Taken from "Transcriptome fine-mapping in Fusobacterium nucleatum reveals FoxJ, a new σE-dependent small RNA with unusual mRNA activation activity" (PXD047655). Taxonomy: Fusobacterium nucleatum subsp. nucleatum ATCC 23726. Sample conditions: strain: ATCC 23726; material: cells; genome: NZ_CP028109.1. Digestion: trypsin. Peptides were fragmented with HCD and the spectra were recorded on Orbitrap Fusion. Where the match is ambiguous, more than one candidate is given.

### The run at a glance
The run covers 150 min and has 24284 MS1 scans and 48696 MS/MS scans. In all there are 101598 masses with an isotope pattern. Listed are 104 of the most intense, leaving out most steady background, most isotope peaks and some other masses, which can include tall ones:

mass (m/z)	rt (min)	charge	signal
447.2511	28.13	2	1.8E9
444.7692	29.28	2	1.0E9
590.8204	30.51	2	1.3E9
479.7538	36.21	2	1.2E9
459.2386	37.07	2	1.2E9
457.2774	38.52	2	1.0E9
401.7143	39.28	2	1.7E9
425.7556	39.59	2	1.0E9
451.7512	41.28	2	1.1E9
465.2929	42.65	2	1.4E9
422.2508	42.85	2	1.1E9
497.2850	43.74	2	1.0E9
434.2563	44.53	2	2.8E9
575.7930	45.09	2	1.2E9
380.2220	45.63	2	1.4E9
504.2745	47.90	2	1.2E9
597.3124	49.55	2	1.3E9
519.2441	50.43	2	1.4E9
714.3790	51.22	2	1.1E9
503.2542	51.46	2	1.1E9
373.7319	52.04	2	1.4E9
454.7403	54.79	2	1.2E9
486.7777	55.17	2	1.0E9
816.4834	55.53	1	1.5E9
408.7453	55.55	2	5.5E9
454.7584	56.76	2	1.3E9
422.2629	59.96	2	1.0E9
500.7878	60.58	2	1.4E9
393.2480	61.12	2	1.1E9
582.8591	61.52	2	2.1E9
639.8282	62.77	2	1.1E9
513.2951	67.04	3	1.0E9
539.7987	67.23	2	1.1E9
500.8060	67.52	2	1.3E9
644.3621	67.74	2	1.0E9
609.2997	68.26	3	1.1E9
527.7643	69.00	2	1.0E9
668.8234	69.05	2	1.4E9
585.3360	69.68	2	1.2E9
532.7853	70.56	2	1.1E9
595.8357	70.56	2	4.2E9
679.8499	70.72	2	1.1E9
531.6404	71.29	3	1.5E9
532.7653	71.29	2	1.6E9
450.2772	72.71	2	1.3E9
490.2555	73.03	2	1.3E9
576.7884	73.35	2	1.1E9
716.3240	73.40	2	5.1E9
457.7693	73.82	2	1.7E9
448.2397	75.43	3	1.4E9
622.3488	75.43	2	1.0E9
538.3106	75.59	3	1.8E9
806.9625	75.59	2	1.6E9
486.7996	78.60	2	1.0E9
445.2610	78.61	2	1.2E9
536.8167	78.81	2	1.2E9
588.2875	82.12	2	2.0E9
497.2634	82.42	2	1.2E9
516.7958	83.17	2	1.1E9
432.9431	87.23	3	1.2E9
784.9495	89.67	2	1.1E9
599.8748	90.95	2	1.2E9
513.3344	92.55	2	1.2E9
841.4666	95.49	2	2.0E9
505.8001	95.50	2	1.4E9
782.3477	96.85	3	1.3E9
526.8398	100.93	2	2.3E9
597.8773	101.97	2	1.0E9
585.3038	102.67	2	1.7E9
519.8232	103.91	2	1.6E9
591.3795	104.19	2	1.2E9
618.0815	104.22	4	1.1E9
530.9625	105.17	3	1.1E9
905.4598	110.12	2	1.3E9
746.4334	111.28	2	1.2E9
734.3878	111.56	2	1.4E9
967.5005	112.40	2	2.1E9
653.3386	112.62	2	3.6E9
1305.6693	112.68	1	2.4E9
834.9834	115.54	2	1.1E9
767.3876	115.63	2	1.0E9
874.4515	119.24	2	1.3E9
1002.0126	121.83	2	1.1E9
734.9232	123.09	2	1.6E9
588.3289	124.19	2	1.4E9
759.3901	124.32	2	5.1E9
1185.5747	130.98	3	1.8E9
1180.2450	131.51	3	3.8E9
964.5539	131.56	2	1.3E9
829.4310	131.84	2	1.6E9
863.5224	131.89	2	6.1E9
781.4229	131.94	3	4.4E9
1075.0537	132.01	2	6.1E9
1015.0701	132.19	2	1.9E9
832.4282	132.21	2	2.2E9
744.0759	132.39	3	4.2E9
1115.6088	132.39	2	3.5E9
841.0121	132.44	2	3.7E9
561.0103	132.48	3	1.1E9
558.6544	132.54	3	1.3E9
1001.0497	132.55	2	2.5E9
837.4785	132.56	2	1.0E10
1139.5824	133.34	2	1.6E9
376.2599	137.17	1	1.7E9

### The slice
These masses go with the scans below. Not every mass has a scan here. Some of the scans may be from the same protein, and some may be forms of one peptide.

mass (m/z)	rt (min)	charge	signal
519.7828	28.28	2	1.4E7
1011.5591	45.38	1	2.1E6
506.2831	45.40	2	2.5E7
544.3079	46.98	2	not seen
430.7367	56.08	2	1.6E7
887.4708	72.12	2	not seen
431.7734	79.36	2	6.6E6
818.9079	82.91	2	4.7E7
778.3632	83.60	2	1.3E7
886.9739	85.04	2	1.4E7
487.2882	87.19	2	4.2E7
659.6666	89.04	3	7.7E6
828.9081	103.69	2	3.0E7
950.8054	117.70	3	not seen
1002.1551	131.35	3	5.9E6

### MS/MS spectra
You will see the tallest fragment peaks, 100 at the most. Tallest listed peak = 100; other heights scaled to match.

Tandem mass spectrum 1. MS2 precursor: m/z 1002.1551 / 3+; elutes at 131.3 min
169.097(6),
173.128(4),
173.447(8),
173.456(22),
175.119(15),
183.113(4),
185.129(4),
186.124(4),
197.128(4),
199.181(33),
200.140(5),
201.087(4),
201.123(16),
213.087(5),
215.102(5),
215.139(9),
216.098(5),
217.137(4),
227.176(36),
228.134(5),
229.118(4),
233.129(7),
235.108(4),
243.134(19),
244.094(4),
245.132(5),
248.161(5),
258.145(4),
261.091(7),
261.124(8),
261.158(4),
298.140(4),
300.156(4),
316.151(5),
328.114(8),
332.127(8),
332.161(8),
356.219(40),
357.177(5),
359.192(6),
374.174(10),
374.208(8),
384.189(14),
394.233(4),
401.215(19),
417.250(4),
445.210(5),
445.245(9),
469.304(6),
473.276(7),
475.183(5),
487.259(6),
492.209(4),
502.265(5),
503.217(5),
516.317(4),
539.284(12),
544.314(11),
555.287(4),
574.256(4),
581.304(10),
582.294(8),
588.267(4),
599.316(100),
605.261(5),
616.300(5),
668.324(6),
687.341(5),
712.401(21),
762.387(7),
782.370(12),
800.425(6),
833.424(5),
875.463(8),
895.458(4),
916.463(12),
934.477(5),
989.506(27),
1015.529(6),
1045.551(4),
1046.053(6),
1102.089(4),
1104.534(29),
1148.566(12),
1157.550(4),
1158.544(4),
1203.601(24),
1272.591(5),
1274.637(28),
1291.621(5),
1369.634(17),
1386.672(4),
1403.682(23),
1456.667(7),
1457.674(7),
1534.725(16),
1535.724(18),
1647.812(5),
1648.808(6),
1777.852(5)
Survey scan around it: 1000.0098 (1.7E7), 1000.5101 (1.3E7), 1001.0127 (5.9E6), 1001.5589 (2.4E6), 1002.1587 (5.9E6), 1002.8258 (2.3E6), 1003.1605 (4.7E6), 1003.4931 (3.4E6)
Interpreted peaks:
ion	m/z
y2	248.16
y4	539.28
y5	668.32
y6	782.37
y7	895.46
y9	1157.55
y10	1272.59
y11	1369.63
y12	1456.67
b2	169.10
b3	332.16
b4	445.25
b5	544.31
b7	762.39
b8	833.42
b9	934.48
b11	1148.57
y3-NH3	359.19
b9-H2O	916.46
b10-H2O	1015.53
a4	417.25
a5	516.32
y9 isotope	1158.54
y12 isotope	1457.67
Rank 1: APYLVSMATVDLSSLSPDDFINEYQTK
Match probability: 99%
Competing matches: none
Probably co-isolated: ILELMEAVDNYIPTPER (2+, m/z 1002.01): y1 175.12, b2 227.18, b3 356.22, y3 401.22, b4 469.30, y4 502.27, y5 599.32, y6 712.40, b7 800.43, y7 875.46, y8 989.51, y9 1104.53, y10 1203.60, y11 1274.64, b11 1291.62, y12 1403.68, y13 1534.73, y14 1647.81

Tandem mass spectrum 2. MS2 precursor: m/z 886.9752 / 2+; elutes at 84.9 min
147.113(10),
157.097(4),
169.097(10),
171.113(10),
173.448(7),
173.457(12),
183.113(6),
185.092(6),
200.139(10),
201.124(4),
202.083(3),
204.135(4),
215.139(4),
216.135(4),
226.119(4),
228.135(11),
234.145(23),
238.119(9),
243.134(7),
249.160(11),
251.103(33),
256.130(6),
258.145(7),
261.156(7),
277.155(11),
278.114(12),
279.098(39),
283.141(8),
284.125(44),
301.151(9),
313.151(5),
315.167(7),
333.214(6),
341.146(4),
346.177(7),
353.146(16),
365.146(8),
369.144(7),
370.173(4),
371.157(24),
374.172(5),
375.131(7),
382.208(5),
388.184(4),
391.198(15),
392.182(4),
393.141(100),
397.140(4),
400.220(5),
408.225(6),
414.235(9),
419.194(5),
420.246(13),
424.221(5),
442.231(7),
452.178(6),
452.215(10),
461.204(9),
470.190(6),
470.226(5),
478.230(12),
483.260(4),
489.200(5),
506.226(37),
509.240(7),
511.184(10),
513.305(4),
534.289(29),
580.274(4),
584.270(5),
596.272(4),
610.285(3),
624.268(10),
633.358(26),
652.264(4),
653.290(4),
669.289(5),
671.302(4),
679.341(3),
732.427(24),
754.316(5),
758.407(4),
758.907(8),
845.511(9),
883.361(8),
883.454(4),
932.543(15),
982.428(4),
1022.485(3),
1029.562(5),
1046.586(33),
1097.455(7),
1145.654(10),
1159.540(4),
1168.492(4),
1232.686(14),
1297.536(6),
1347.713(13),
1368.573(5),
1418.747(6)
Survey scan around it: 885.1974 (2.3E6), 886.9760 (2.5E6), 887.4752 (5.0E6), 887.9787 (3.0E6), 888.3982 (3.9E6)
Interpreted peaks:
ion	m/z
y1	147.11
y2	234.15
y3	333.21
y4	420.25
y5	534.29
y6	633.36
y7	732.43
y8	845.51
y9	932.54
y10	1046.59
y11	1145.65
y12	1232.69
y13	1347.71
y14	1418.75
y15^2	758.41
b2	171.11
b3	258.15
y2-H2O	216.14
y10-NH3	1029.56
b5-H2O	408.23
b7-H2O	610.29
internal-SPA-H2O	238.12
internal-SPA	256.13
internal-SVN-H2O	283.14
internal-PAD	284.13
internal-SVN	301.15
internal-GSPA	313.15
internal-NSI	315.17
internal-SPAD	371.16
internal-SVNS	388.18
internal-VVNS	400.22
internal-VNSI	414.24
internal-PADSV	470.23
internal-PADSVN	584.27
y15^2 isotope	758.91
Rank 1: IGSPADSVNSIVVNSVSK
Match probability: 99%
Competing matches: none

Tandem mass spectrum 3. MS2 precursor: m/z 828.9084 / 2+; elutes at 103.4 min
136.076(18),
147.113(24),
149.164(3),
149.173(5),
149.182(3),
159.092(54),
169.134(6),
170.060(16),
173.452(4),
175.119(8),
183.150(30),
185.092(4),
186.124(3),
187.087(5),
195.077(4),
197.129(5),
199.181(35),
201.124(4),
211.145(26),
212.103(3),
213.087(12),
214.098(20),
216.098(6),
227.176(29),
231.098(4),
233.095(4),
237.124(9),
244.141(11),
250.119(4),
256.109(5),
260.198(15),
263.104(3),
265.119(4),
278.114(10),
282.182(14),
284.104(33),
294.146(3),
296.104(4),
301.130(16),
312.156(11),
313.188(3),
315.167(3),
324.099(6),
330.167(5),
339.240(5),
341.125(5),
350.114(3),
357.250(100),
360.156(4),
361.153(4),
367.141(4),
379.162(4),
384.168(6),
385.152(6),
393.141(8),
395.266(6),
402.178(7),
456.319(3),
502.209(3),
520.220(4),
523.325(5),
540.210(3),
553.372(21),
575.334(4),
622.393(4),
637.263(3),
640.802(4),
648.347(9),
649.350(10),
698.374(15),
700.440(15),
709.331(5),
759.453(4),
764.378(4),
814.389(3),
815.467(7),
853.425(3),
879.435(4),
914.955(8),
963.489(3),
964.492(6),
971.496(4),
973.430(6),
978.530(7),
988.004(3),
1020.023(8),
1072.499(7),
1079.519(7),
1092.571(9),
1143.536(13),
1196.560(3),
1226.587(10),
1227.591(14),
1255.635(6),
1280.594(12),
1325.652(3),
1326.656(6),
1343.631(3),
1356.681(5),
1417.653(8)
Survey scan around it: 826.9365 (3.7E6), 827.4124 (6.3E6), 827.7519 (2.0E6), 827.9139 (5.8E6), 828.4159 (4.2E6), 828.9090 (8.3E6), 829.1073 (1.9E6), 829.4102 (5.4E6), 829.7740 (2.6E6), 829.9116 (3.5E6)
Interpreted peaks:
ion	m/z
y1	147.11
y2	260.20
y3	357.25
y4	456.32
y5	553.37
y6	700.44
y7	815.47
y8	978.53
y9	1092.57
y10	1255.64
y11	1356.68
b2	301.13
b3	402.18
y3-H2O	339.24
b2-NH3	284.10
b3-H2O	384.17
b3-NH3	385.15
internal-DFP	360.16
internal-NTY-H2O	361.15
internal-NTY	379.16
internal-NYD	393.14
internal-NYDF	540.21
immonium Y	136.08
immonium W	159.09
Rank 1: WNTYNYDFPVPLK
Match probability: 99%
Competing matches: none

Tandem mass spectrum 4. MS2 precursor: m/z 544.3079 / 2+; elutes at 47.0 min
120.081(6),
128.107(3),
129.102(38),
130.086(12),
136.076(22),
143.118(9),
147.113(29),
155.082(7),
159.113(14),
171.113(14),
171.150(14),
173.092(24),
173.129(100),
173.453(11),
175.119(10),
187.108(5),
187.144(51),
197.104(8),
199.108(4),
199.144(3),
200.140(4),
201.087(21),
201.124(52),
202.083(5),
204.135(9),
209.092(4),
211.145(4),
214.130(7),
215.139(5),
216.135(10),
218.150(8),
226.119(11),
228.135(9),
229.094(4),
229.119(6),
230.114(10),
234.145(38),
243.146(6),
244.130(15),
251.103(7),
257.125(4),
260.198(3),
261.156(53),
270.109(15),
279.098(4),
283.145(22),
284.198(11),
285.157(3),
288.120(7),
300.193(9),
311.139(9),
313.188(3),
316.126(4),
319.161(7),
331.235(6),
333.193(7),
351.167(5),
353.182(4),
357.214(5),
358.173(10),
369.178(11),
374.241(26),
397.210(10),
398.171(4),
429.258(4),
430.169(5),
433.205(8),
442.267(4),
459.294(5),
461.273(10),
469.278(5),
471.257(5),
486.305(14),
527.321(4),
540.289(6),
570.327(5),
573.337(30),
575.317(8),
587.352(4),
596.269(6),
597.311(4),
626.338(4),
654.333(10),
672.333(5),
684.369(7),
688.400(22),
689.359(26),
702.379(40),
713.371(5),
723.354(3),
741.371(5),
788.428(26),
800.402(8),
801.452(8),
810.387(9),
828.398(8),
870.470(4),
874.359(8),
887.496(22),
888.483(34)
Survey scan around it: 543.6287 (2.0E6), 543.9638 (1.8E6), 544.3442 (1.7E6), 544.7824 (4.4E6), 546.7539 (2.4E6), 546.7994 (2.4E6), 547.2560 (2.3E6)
Interpreted peaks:
ion	m/z
y1	147.11
y2	260.20
y3	374.24
y4	461.27
y5	575.32
y6	689.36
y7	788.43
y8	887.50
b2	201.12
b3	300.19
y1-H2O	129.10
y1-NH3	130.09
y3-NH3	357.21
y6-NH3	672.33
y8-NH3	870.47
a2	173.13
internal-VVN	313.19
internal-NNS	316.13
internal-NNSN	430.17
Rank 1: SIVVNNSNIK
Match probability: 99%
Competing matches: none
Probably co-isolated: GRPTQGGSSITQQLAK (3+, m/z 543.63): b2 214.13, y2 218.15, y3 331.24, y4 459.29, b5 540.29, y5 587.35, b6 597.31, b7 654.33, y6 688.40, b9 828.40

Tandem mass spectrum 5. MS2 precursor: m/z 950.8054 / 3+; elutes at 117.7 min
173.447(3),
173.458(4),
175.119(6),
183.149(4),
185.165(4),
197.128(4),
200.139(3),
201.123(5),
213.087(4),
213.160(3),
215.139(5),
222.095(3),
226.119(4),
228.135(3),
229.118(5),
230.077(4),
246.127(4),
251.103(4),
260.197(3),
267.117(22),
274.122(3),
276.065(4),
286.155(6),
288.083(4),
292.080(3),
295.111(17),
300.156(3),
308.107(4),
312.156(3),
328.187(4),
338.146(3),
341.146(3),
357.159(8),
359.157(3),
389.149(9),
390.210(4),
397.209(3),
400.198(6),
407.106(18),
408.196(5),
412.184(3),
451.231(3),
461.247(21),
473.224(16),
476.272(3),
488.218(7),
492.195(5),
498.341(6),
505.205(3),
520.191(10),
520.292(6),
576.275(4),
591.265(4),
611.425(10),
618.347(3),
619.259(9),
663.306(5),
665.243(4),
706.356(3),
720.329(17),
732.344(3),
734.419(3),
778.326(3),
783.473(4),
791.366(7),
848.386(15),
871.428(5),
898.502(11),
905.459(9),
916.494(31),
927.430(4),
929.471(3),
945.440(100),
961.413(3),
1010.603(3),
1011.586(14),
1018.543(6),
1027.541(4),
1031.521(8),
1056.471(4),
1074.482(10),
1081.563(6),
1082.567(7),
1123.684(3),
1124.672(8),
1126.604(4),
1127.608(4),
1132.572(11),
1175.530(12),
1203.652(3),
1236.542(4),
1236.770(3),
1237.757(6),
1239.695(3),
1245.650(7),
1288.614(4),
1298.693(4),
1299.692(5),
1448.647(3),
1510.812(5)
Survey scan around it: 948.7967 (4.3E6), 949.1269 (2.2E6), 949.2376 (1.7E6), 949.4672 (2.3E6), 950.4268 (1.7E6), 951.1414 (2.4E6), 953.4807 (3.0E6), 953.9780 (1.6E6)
Interpreted peaks:
ion	m/z
y4	476.27
y6	618.35
y9	905.46
y10	1018.54
b2	286.16
b3	400.20
Rank 1: VWNISLGSNQEINDNFISAEAATLDK as its M+1 isotope
Match probability: 55%
Competing matches: another sequence or form (45%)

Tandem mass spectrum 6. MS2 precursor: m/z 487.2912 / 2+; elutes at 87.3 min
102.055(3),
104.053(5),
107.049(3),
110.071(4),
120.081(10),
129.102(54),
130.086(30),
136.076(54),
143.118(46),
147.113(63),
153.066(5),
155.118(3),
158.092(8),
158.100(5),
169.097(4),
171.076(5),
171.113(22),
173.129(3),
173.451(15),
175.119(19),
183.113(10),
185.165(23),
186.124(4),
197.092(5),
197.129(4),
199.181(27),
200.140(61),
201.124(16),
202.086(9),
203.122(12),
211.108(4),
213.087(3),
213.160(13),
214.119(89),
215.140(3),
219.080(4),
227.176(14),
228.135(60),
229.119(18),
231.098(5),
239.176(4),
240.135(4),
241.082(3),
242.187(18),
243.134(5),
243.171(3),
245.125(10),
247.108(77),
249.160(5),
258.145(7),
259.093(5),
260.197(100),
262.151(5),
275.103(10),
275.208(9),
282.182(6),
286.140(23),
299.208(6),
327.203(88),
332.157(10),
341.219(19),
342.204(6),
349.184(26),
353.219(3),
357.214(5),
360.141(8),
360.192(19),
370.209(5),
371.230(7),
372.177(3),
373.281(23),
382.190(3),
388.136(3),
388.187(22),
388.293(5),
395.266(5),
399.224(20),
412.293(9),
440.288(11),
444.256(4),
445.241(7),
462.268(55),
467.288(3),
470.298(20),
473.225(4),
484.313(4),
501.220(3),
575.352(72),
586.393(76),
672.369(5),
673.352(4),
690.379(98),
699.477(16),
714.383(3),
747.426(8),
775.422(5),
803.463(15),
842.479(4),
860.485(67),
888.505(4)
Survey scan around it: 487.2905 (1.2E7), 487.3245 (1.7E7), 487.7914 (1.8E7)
Interpreted peaks:
ion	m/z
y1	175.12
y2	262.15
y3	349.18
y4	462.27
y5	575.35
y6	690.38
y7	803.46
y8	860.49
b2	171.11
b4	399.22
y1-NH3	158.09
y2-NH3	245.13
y3-NH3	332.16
y4-H2O	444.26
y4-NH3	445.24
y6-H2O	672.37
y6-NH3	673.35
y8-H2O	842.48
a2	143.12
a4	371.23
internal-GID	286.14
internal-IDI	342.20
Rank 1: LGIDILSSR
Match probability: 90%
Competing matches: none

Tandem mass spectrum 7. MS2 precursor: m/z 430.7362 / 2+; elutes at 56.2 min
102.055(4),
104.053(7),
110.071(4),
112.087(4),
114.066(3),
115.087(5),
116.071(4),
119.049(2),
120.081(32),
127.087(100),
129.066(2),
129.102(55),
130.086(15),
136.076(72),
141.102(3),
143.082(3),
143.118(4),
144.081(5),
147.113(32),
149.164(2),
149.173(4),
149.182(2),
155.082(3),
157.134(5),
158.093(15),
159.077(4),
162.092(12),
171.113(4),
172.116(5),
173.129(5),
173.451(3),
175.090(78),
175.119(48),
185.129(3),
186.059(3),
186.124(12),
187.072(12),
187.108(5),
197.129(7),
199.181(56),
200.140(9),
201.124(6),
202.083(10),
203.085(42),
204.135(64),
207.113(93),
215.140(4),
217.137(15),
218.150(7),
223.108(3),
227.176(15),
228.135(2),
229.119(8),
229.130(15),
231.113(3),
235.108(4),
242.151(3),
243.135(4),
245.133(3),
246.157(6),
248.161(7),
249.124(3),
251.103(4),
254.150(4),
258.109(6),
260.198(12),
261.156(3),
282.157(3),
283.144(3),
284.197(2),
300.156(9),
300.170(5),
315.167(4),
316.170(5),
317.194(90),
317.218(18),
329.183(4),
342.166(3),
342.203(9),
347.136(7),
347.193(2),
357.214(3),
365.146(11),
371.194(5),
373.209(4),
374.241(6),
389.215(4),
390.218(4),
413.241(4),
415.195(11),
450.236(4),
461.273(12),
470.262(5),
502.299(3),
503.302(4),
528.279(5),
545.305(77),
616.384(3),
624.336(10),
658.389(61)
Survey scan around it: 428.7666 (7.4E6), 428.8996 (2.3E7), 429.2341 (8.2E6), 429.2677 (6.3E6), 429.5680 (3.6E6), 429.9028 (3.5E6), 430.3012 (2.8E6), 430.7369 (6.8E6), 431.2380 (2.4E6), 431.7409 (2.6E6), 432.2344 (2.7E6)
Interpreted peaks:
ion	m/z
y1	175.12
y2	246.16
y3	317.19
y5	545.31
y6	658.39
b2	203.09
b3	316.17
y1-NH3	158.09
y2-NH3	229.13
y3-NH3	300.17
y4-NH3	415.20
y5-NH3	528.28
a2	175.09
internal-DAA	258.11
internal-IDA	300.16
internal-IID	342.20
internal-IDAA	371.19
internal-IIDA	413.24
immonium M	104.05
immonium R-NH3	112.09
Rank 1: AMIIDAAR
Match probability: 98%
Competing matches: none

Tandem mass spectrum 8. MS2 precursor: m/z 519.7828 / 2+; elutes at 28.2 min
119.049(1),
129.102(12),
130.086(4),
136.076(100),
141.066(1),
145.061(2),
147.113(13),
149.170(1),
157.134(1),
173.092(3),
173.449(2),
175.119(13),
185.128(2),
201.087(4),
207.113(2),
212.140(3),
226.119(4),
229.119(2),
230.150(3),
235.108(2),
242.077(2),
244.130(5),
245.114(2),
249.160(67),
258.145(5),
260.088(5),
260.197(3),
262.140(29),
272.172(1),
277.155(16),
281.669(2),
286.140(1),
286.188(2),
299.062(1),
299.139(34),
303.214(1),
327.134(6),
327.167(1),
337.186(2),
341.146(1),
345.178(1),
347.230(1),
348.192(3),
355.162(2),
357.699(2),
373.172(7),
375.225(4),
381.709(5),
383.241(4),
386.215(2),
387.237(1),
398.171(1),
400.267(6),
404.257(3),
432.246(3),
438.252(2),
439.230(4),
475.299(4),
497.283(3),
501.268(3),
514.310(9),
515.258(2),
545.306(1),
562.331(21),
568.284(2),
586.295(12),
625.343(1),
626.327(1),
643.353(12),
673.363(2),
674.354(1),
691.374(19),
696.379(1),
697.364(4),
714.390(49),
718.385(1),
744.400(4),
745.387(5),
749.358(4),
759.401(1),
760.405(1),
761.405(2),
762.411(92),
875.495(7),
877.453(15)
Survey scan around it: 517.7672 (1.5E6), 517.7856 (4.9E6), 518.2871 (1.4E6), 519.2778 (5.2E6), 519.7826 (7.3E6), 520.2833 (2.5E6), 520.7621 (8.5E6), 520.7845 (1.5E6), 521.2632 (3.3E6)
Interpreted peaks:
ion	m/z
y1	175.12
y2	303.21
y4	475.30
y5	562.33
y5^2	281.67
y6	691.37
y7	762.41
y7^2	381.71
y8	875.50
y8^2	438.25
b2	277.16
b3	348.19
y2-NH3	286.19
y3-NH3	387.24
y5-NH3	545.31
y6-H2O	673.36
y6-NH3	674.35
y6-H2O^2	337.19
y7-H2O	744.40
y7-NH3	745.39
a2	249.16
internal-IA-CO	157.13
internal-AT	173.09
internal-IA	185.13
internal-AE	201.09
internal-TK-H2O	212.14
internal-TK	230.15
immonium Y	136.08
Rank 1: YIAESATKR
Match probability: 99%
Competing matches: none

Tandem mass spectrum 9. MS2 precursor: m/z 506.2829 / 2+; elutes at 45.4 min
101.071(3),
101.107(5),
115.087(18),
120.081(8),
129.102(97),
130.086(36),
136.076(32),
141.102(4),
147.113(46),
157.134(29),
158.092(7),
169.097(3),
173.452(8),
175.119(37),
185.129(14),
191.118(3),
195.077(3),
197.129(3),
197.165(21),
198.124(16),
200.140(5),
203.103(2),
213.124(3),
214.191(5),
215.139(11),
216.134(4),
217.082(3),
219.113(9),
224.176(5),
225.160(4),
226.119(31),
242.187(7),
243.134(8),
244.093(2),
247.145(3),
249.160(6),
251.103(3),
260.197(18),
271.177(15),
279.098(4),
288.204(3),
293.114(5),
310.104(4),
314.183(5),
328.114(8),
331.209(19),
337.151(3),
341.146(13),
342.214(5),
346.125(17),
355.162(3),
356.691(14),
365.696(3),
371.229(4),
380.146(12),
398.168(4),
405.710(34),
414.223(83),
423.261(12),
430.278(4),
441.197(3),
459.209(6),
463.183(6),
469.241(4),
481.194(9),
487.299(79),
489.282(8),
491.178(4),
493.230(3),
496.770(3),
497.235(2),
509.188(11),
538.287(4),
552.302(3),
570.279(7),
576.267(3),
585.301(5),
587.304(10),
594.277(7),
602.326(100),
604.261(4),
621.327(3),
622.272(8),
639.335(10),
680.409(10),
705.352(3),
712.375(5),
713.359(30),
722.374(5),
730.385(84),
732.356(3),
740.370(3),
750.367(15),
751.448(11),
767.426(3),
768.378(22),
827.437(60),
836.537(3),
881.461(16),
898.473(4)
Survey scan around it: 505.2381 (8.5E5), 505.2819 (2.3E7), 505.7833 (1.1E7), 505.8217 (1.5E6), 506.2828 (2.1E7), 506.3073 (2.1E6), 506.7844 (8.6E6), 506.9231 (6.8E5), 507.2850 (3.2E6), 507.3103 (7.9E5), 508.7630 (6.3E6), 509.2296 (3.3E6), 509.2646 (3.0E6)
Interpreted peaks:
ion	m/z
y1	175.12
y3	331.21
y4	430.28
y5	487.30
y6	602.33
y7	730.39
y7^2	365.70
y8	827.44
y8^2	414.22
y9	898.47
b2	185.13
y1-NH3	158.09
y3-NH3	314.18
y6-NH3	585.30
y7-H2O	712.38
y7-NH3	713.36
y7-H2O^2	356.69
y8-NH3^2	405.71
a2	157.13
internal-AP-CO	141.10
internal-AP	169.10
internal-PQ-CO	198.12
internal-PQ	226.12
internal-QD	244.09
internal-PQD	341.15
internal-PQDG	398.17
internal-PQDGV	497.24
immonium Q	101.07
Rank 1: LAPQDGVGVR
Match probability: 99%
Competing matches: none
Probably co-isolated: KIETDYIK (2+, m/z 505.28): y1 147.11, b2 242.19, y2 260.20, b3 371.23, y3 423.26, y4 538.29, b5 587.30, y5 639.34, b6 750.37, y6 768.38, y7 881.46

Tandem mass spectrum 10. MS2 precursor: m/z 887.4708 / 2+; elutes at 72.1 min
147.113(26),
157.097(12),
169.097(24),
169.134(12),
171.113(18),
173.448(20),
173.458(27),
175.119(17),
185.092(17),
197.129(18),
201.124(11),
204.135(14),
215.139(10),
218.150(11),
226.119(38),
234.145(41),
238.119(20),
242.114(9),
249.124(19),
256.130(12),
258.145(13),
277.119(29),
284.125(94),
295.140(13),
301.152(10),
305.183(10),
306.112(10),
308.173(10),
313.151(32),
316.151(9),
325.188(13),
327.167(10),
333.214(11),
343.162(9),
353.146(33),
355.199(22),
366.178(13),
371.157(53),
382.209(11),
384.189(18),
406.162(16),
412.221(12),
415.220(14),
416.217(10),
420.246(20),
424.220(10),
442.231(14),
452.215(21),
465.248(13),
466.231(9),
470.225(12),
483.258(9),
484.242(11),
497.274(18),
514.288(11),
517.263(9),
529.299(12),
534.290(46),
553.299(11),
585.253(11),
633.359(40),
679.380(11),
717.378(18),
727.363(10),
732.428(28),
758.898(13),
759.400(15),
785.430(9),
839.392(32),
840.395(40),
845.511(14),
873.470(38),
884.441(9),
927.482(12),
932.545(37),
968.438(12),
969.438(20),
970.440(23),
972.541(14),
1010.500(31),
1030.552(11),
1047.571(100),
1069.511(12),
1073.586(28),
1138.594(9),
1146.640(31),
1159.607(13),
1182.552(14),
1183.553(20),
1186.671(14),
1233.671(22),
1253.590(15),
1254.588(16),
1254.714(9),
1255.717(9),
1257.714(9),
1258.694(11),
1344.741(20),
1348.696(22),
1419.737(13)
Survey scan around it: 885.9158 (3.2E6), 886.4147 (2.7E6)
Relative to scan 2, this peptide measures about 0.99 Da heavier. Recurring here: that scan's y2, y3, y4, y5, y6, y7, y8 and y9. Moved by the same mass: that scan's y10 to 1047.57, y11 to 1146.64, y12 to 1233.67, y13 to 1348.70, y14 to 1419.74.
Interpreted peaks:
ion	m/z
y1	147.11
y2	234.15
y3	333.21
y4	420.25
y5	534.29
y6	633.36
y7	732.43
y8	845.51
y9	932.55
y10	1047.57
y11	1146.64
y12	1233.67
y13	1348.70
y14	1419.74
y15^2	758.90
b2	171.11
b3	258.15
b4	355.20
b8	727.36
y5-NH3	517.26
y10-NH3	1030.55
internal-SPA-H2O	238.12
internal-GSP	242.11
internal-SPA	256.13
internal-PAD	284.13
internal-VNS	301.15
internal-GSPA	313.15
internal-N[+0.9840]SI	316.15
internal-SPAD	371.16
internal-VN[+0.9840]SI	415.22
internal-PADSV	470.23
internal-PADSVN[+0.9840]	585.25
y15^2 isotope	759.40
Rank 1: IGSPADSVN[+0.9840]SIVVNSVSK
Match probability: 99%
Competing matches: none

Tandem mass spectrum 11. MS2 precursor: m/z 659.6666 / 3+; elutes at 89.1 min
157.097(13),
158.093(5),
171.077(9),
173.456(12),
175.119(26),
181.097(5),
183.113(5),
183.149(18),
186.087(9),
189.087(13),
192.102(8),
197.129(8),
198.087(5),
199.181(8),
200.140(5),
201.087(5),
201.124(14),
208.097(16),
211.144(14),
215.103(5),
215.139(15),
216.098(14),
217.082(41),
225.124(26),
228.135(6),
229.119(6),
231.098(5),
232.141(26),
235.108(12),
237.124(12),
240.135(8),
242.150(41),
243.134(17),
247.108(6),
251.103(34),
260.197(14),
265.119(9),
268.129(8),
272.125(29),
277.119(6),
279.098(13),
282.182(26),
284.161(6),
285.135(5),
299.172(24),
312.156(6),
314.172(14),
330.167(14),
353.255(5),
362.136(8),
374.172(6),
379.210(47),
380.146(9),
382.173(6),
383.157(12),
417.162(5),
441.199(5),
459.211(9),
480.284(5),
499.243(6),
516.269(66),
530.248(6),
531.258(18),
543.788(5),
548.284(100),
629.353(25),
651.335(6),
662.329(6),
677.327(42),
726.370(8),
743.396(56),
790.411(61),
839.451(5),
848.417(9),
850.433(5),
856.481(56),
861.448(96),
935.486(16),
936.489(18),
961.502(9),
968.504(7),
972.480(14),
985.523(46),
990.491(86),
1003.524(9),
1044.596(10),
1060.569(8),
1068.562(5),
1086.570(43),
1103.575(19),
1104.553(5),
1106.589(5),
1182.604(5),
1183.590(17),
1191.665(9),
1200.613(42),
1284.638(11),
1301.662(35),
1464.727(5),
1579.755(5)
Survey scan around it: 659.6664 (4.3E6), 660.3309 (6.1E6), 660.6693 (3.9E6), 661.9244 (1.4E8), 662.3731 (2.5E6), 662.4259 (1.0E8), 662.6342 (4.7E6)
Interpreted peaks:
ion	m/z
y1	175.12
y2	232.14
y3	379.21
y4	516.27
y5	629.35
y6	743.40
y7	856.48
y8	985.52
y9	1086.57
y9^2	543.79
y10	1200.61
y11	1301.66
y11^2	651.34
y12	1464.73
y13	1579.76
b2	242.15
b3	299.17
y1-NH3	158.09
y4-NH3	499.24
y6-NH3	726.37
y7-NH3	839.45
y8-NH3	968.50
y9-H2O	1068.56
y10-H2O	1182.60
y10-NH3	1183.59
y11-NH3	1284.64
b2-NH3	225.12
internal-GVD	272.13
internal-DYT-H2O	362.14
internal-DYT	380.15
Rank 1: LQGVDYTNTELNLHFGR
Match probability: 99%
Competing matches: none
Probably co-isolated: TDIEALEPFER (2+, m/z 660.33): b2 217.08, b3 330.17, b4 459.21, b5 530.25, y4 548.28, y5 677.33, y6 790.41, y7 861.45, y8 990.49, y9 1103.58

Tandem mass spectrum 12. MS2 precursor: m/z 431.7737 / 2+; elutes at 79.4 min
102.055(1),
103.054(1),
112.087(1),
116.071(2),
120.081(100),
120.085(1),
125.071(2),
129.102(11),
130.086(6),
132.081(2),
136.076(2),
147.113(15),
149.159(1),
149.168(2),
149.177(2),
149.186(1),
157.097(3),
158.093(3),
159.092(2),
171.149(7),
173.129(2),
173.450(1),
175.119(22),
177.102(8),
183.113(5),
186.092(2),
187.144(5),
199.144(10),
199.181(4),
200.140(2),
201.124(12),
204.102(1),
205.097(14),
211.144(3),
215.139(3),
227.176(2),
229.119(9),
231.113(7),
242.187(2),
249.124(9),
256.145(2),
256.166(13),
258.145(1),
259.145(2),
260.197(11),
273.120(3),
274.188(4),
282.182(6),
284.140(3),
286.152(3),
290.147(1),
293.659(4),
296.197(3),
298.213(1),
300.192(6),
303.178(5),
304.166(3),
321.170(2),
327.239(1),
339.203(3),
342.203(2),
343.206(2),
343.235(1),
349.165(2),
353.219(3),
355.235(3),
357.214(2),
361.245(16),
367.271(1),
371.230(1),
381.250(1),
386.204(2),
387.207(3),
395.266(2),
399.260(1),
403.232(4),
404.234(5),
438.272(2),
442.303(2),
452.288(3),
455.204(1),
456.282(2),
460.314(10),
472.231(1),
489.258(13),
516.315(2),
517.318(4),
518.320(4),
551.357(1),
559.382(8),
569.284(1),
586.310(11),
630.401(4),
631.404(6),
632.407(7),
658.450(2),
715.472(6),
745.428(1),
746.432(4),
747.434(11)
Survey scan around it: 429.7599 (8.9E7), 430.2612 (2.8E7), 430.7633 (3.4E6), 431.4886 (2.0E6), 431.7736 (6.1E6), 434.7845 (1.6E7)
Interpreted peaks:
ion	m/z
y1	147.11
y2	260.20
y3	361.25
y4	460.31
y5	559.38
y6	658.45
y7	715.47
b2	205.10
b3	304.17
b4	403.23
y1-H2O	129.10
y1-NH3	130.09
y2-H2O	242.19
y3-H2O	343.24
y4-H2O	442.30
b3-H2O	286.15
a2	177.10
internal-GVV	256.17
internal-VVT-H2O	282.18
internal-VVV	298.21
internal-VVT	300.19
internal-GVVV	355.24
internal-VVVT	399.26
immonium F	120.08
Rank 1: FGVVVTLK
Match probability: 99%
Competing matches: none

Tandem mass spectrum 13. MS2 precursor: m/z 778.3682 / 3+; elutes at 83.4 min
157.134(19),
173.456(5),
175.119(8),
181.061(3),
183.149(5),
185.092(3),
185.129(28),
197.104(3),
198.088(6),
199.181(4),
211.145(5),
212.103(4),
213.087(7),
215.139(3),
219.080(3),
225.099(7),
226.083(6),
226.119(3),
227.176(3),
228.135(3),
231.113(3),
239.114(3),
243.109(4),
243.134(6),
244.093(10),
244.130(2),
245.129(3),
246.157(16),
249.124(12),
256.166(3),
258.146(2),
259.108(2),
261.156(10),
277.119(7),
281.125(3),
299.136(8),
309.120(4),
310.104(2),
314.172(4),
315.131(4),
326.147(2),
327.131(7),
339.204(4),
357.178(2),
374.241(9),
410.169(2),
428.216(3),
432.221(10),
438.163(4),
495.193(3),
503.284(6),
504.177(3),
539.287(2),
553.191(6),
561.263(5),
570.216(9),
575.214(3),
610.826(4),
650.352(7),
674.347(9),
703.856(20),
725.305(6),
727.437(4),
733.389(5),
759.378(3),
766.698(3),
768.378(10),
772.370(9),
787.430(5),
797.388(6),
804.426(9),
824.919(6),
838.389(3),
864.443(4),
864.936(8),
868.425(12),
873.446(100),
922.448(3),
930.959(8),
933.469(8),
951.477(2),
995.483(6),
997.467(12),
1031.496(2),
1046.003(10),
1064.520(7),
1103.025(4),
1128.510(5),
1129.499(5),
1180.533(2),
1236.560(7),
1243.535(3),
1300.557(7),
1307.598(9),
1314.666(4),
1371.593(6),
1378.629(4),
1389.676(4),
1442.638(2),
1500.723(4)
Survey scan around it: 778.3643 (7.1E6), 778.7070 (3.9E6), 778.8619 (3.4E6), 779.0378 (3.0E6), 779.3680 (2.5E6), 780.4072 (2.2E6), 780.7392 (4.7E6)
Interpreted peaks:
ion	m/z
y1	175.12
y2	246.16
y4	432.22
y5	561.26
y6	674.35
y7	787.43
y10^2	610.83
y12^2	703.86
y13^2	768.38
y14^2	824.92
y15^2	873.45
y16^2	930.96
y17^2	995.48
y18^2	1046.00
y19^2	1103.03
b2	243.11
y8-NH3	933.47
y12-NH3	1389.68
y13-H2O^2	759.38
y15-H2O^2	864.44
y15-NH3^2	864.94
y16-NH3^2	922.45
b2-H2O	225.10
b2-NH3	226.08
b3-H2O	326.15
b3-NH3	327.13
b5-H2O	570.22
precursor-H2O^3	772.37
internal-PL-CO	183.15
internal-DP-CO	185.09
internal-LL-CO	199.18
internal-PL	211.15
internal-DP	213.09
internal-LE-CO	215.14
internal-LL	227.18
internal-LE	243.13
Rank 1: QNTEDPLEGERNYLLEGEAR
Match probability: 90%
Competing matches: none
Probably co-isolated: IAAGDMEAM[+15.9949]FELNK (2+, m/z 778.36): b2 185.13, b3 256.17, y2 261.16, y3 374.24, b5 428.22, y4 503.28, y5 650.35, y6 797.39, y7 868.43, y8 997.47, y9 1128.51, y10 1243.54, y11 1300.56, y12 1371.59, y13 1442.64

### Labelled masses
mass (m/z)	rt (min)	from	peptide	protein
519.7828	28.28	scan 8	YIAESATKR	Peptidase S8/S53 domain-containing protein (D5RFJ8)
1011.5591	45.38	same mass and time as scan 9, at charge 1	LAPQDGVGVR	Peptidase S8/S53 domain-containing protein (D5RFJ8)
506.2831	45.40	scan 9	LAPQDGVGVR	Peptidase S8/S53 domain-containing protein (D5RFJ8)
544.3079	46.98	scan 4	SIVVNNSNIK	Peptidase S8/S53 domain-containing protein (D5RFJ8)
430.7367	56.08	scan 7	AMIIDAAR	Peptidase S8/S53 domain-containing protein (D5RFJ8)
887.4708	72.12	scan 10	IGSPADSVN[+0.9840]SIVVNSVSK	Peptidase S8/S53 domain-containing protein (D5RFJ8)
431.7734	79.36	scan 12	FGVVVTLK	Peptidase S8/S53 domain-containing protein (D5RFJ8)
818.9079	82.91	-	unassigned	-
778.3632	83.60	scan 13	QNTEDPLEGERNYLLEGEAR	Peptidase S8/S53 domain-containing protein (D5RFJ8)
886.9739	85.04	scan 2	IGSPADSVNSIVVNSVSK	Peptidase S8/S53 domain-containing protein (D5RFJ8)
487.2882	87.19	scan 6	LGIDILSSR	Peptidase S8/S53 domain-containing protein (D5RFJ8)
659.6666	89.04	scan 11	LQGVDYTNTELNLHFGR	Peptidase S8/S53 domain-containing protein (D5RFJ8)
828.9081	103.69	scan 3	WNTYNYDFPVPLK	Peptidase S8/S53 domain-containing protein (D5RFJ8)
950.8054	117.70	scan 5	VWNISLGSNQEINDNFISAEAATLDK as its M+1 isotope (uncertain)	Peptidase S8/S53 domain-containing protein (D5RFJ8), if the peptide is right
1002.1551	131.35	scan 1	APYLVSMATVDLSSLSPDDFINEYQTK	Peptidase S8/S53 domain-containing protein (D5RFJ8)

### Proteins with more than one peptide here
- Scans 1, 2, 3, 4, 6, 7, 8, 9, 10, 11, 12 and 13: 11 peptides of Peptidase S8/S53 domain-containing protein (HMPREF0397_1983, D5RFJ8). These scans cover residues 204-212, 233-259, 357-366, 416-433, 507-514, 559-571, 592-608, 623-642, 653-661 and 683-700 of its 744 residues. Scan 5 may belong here too.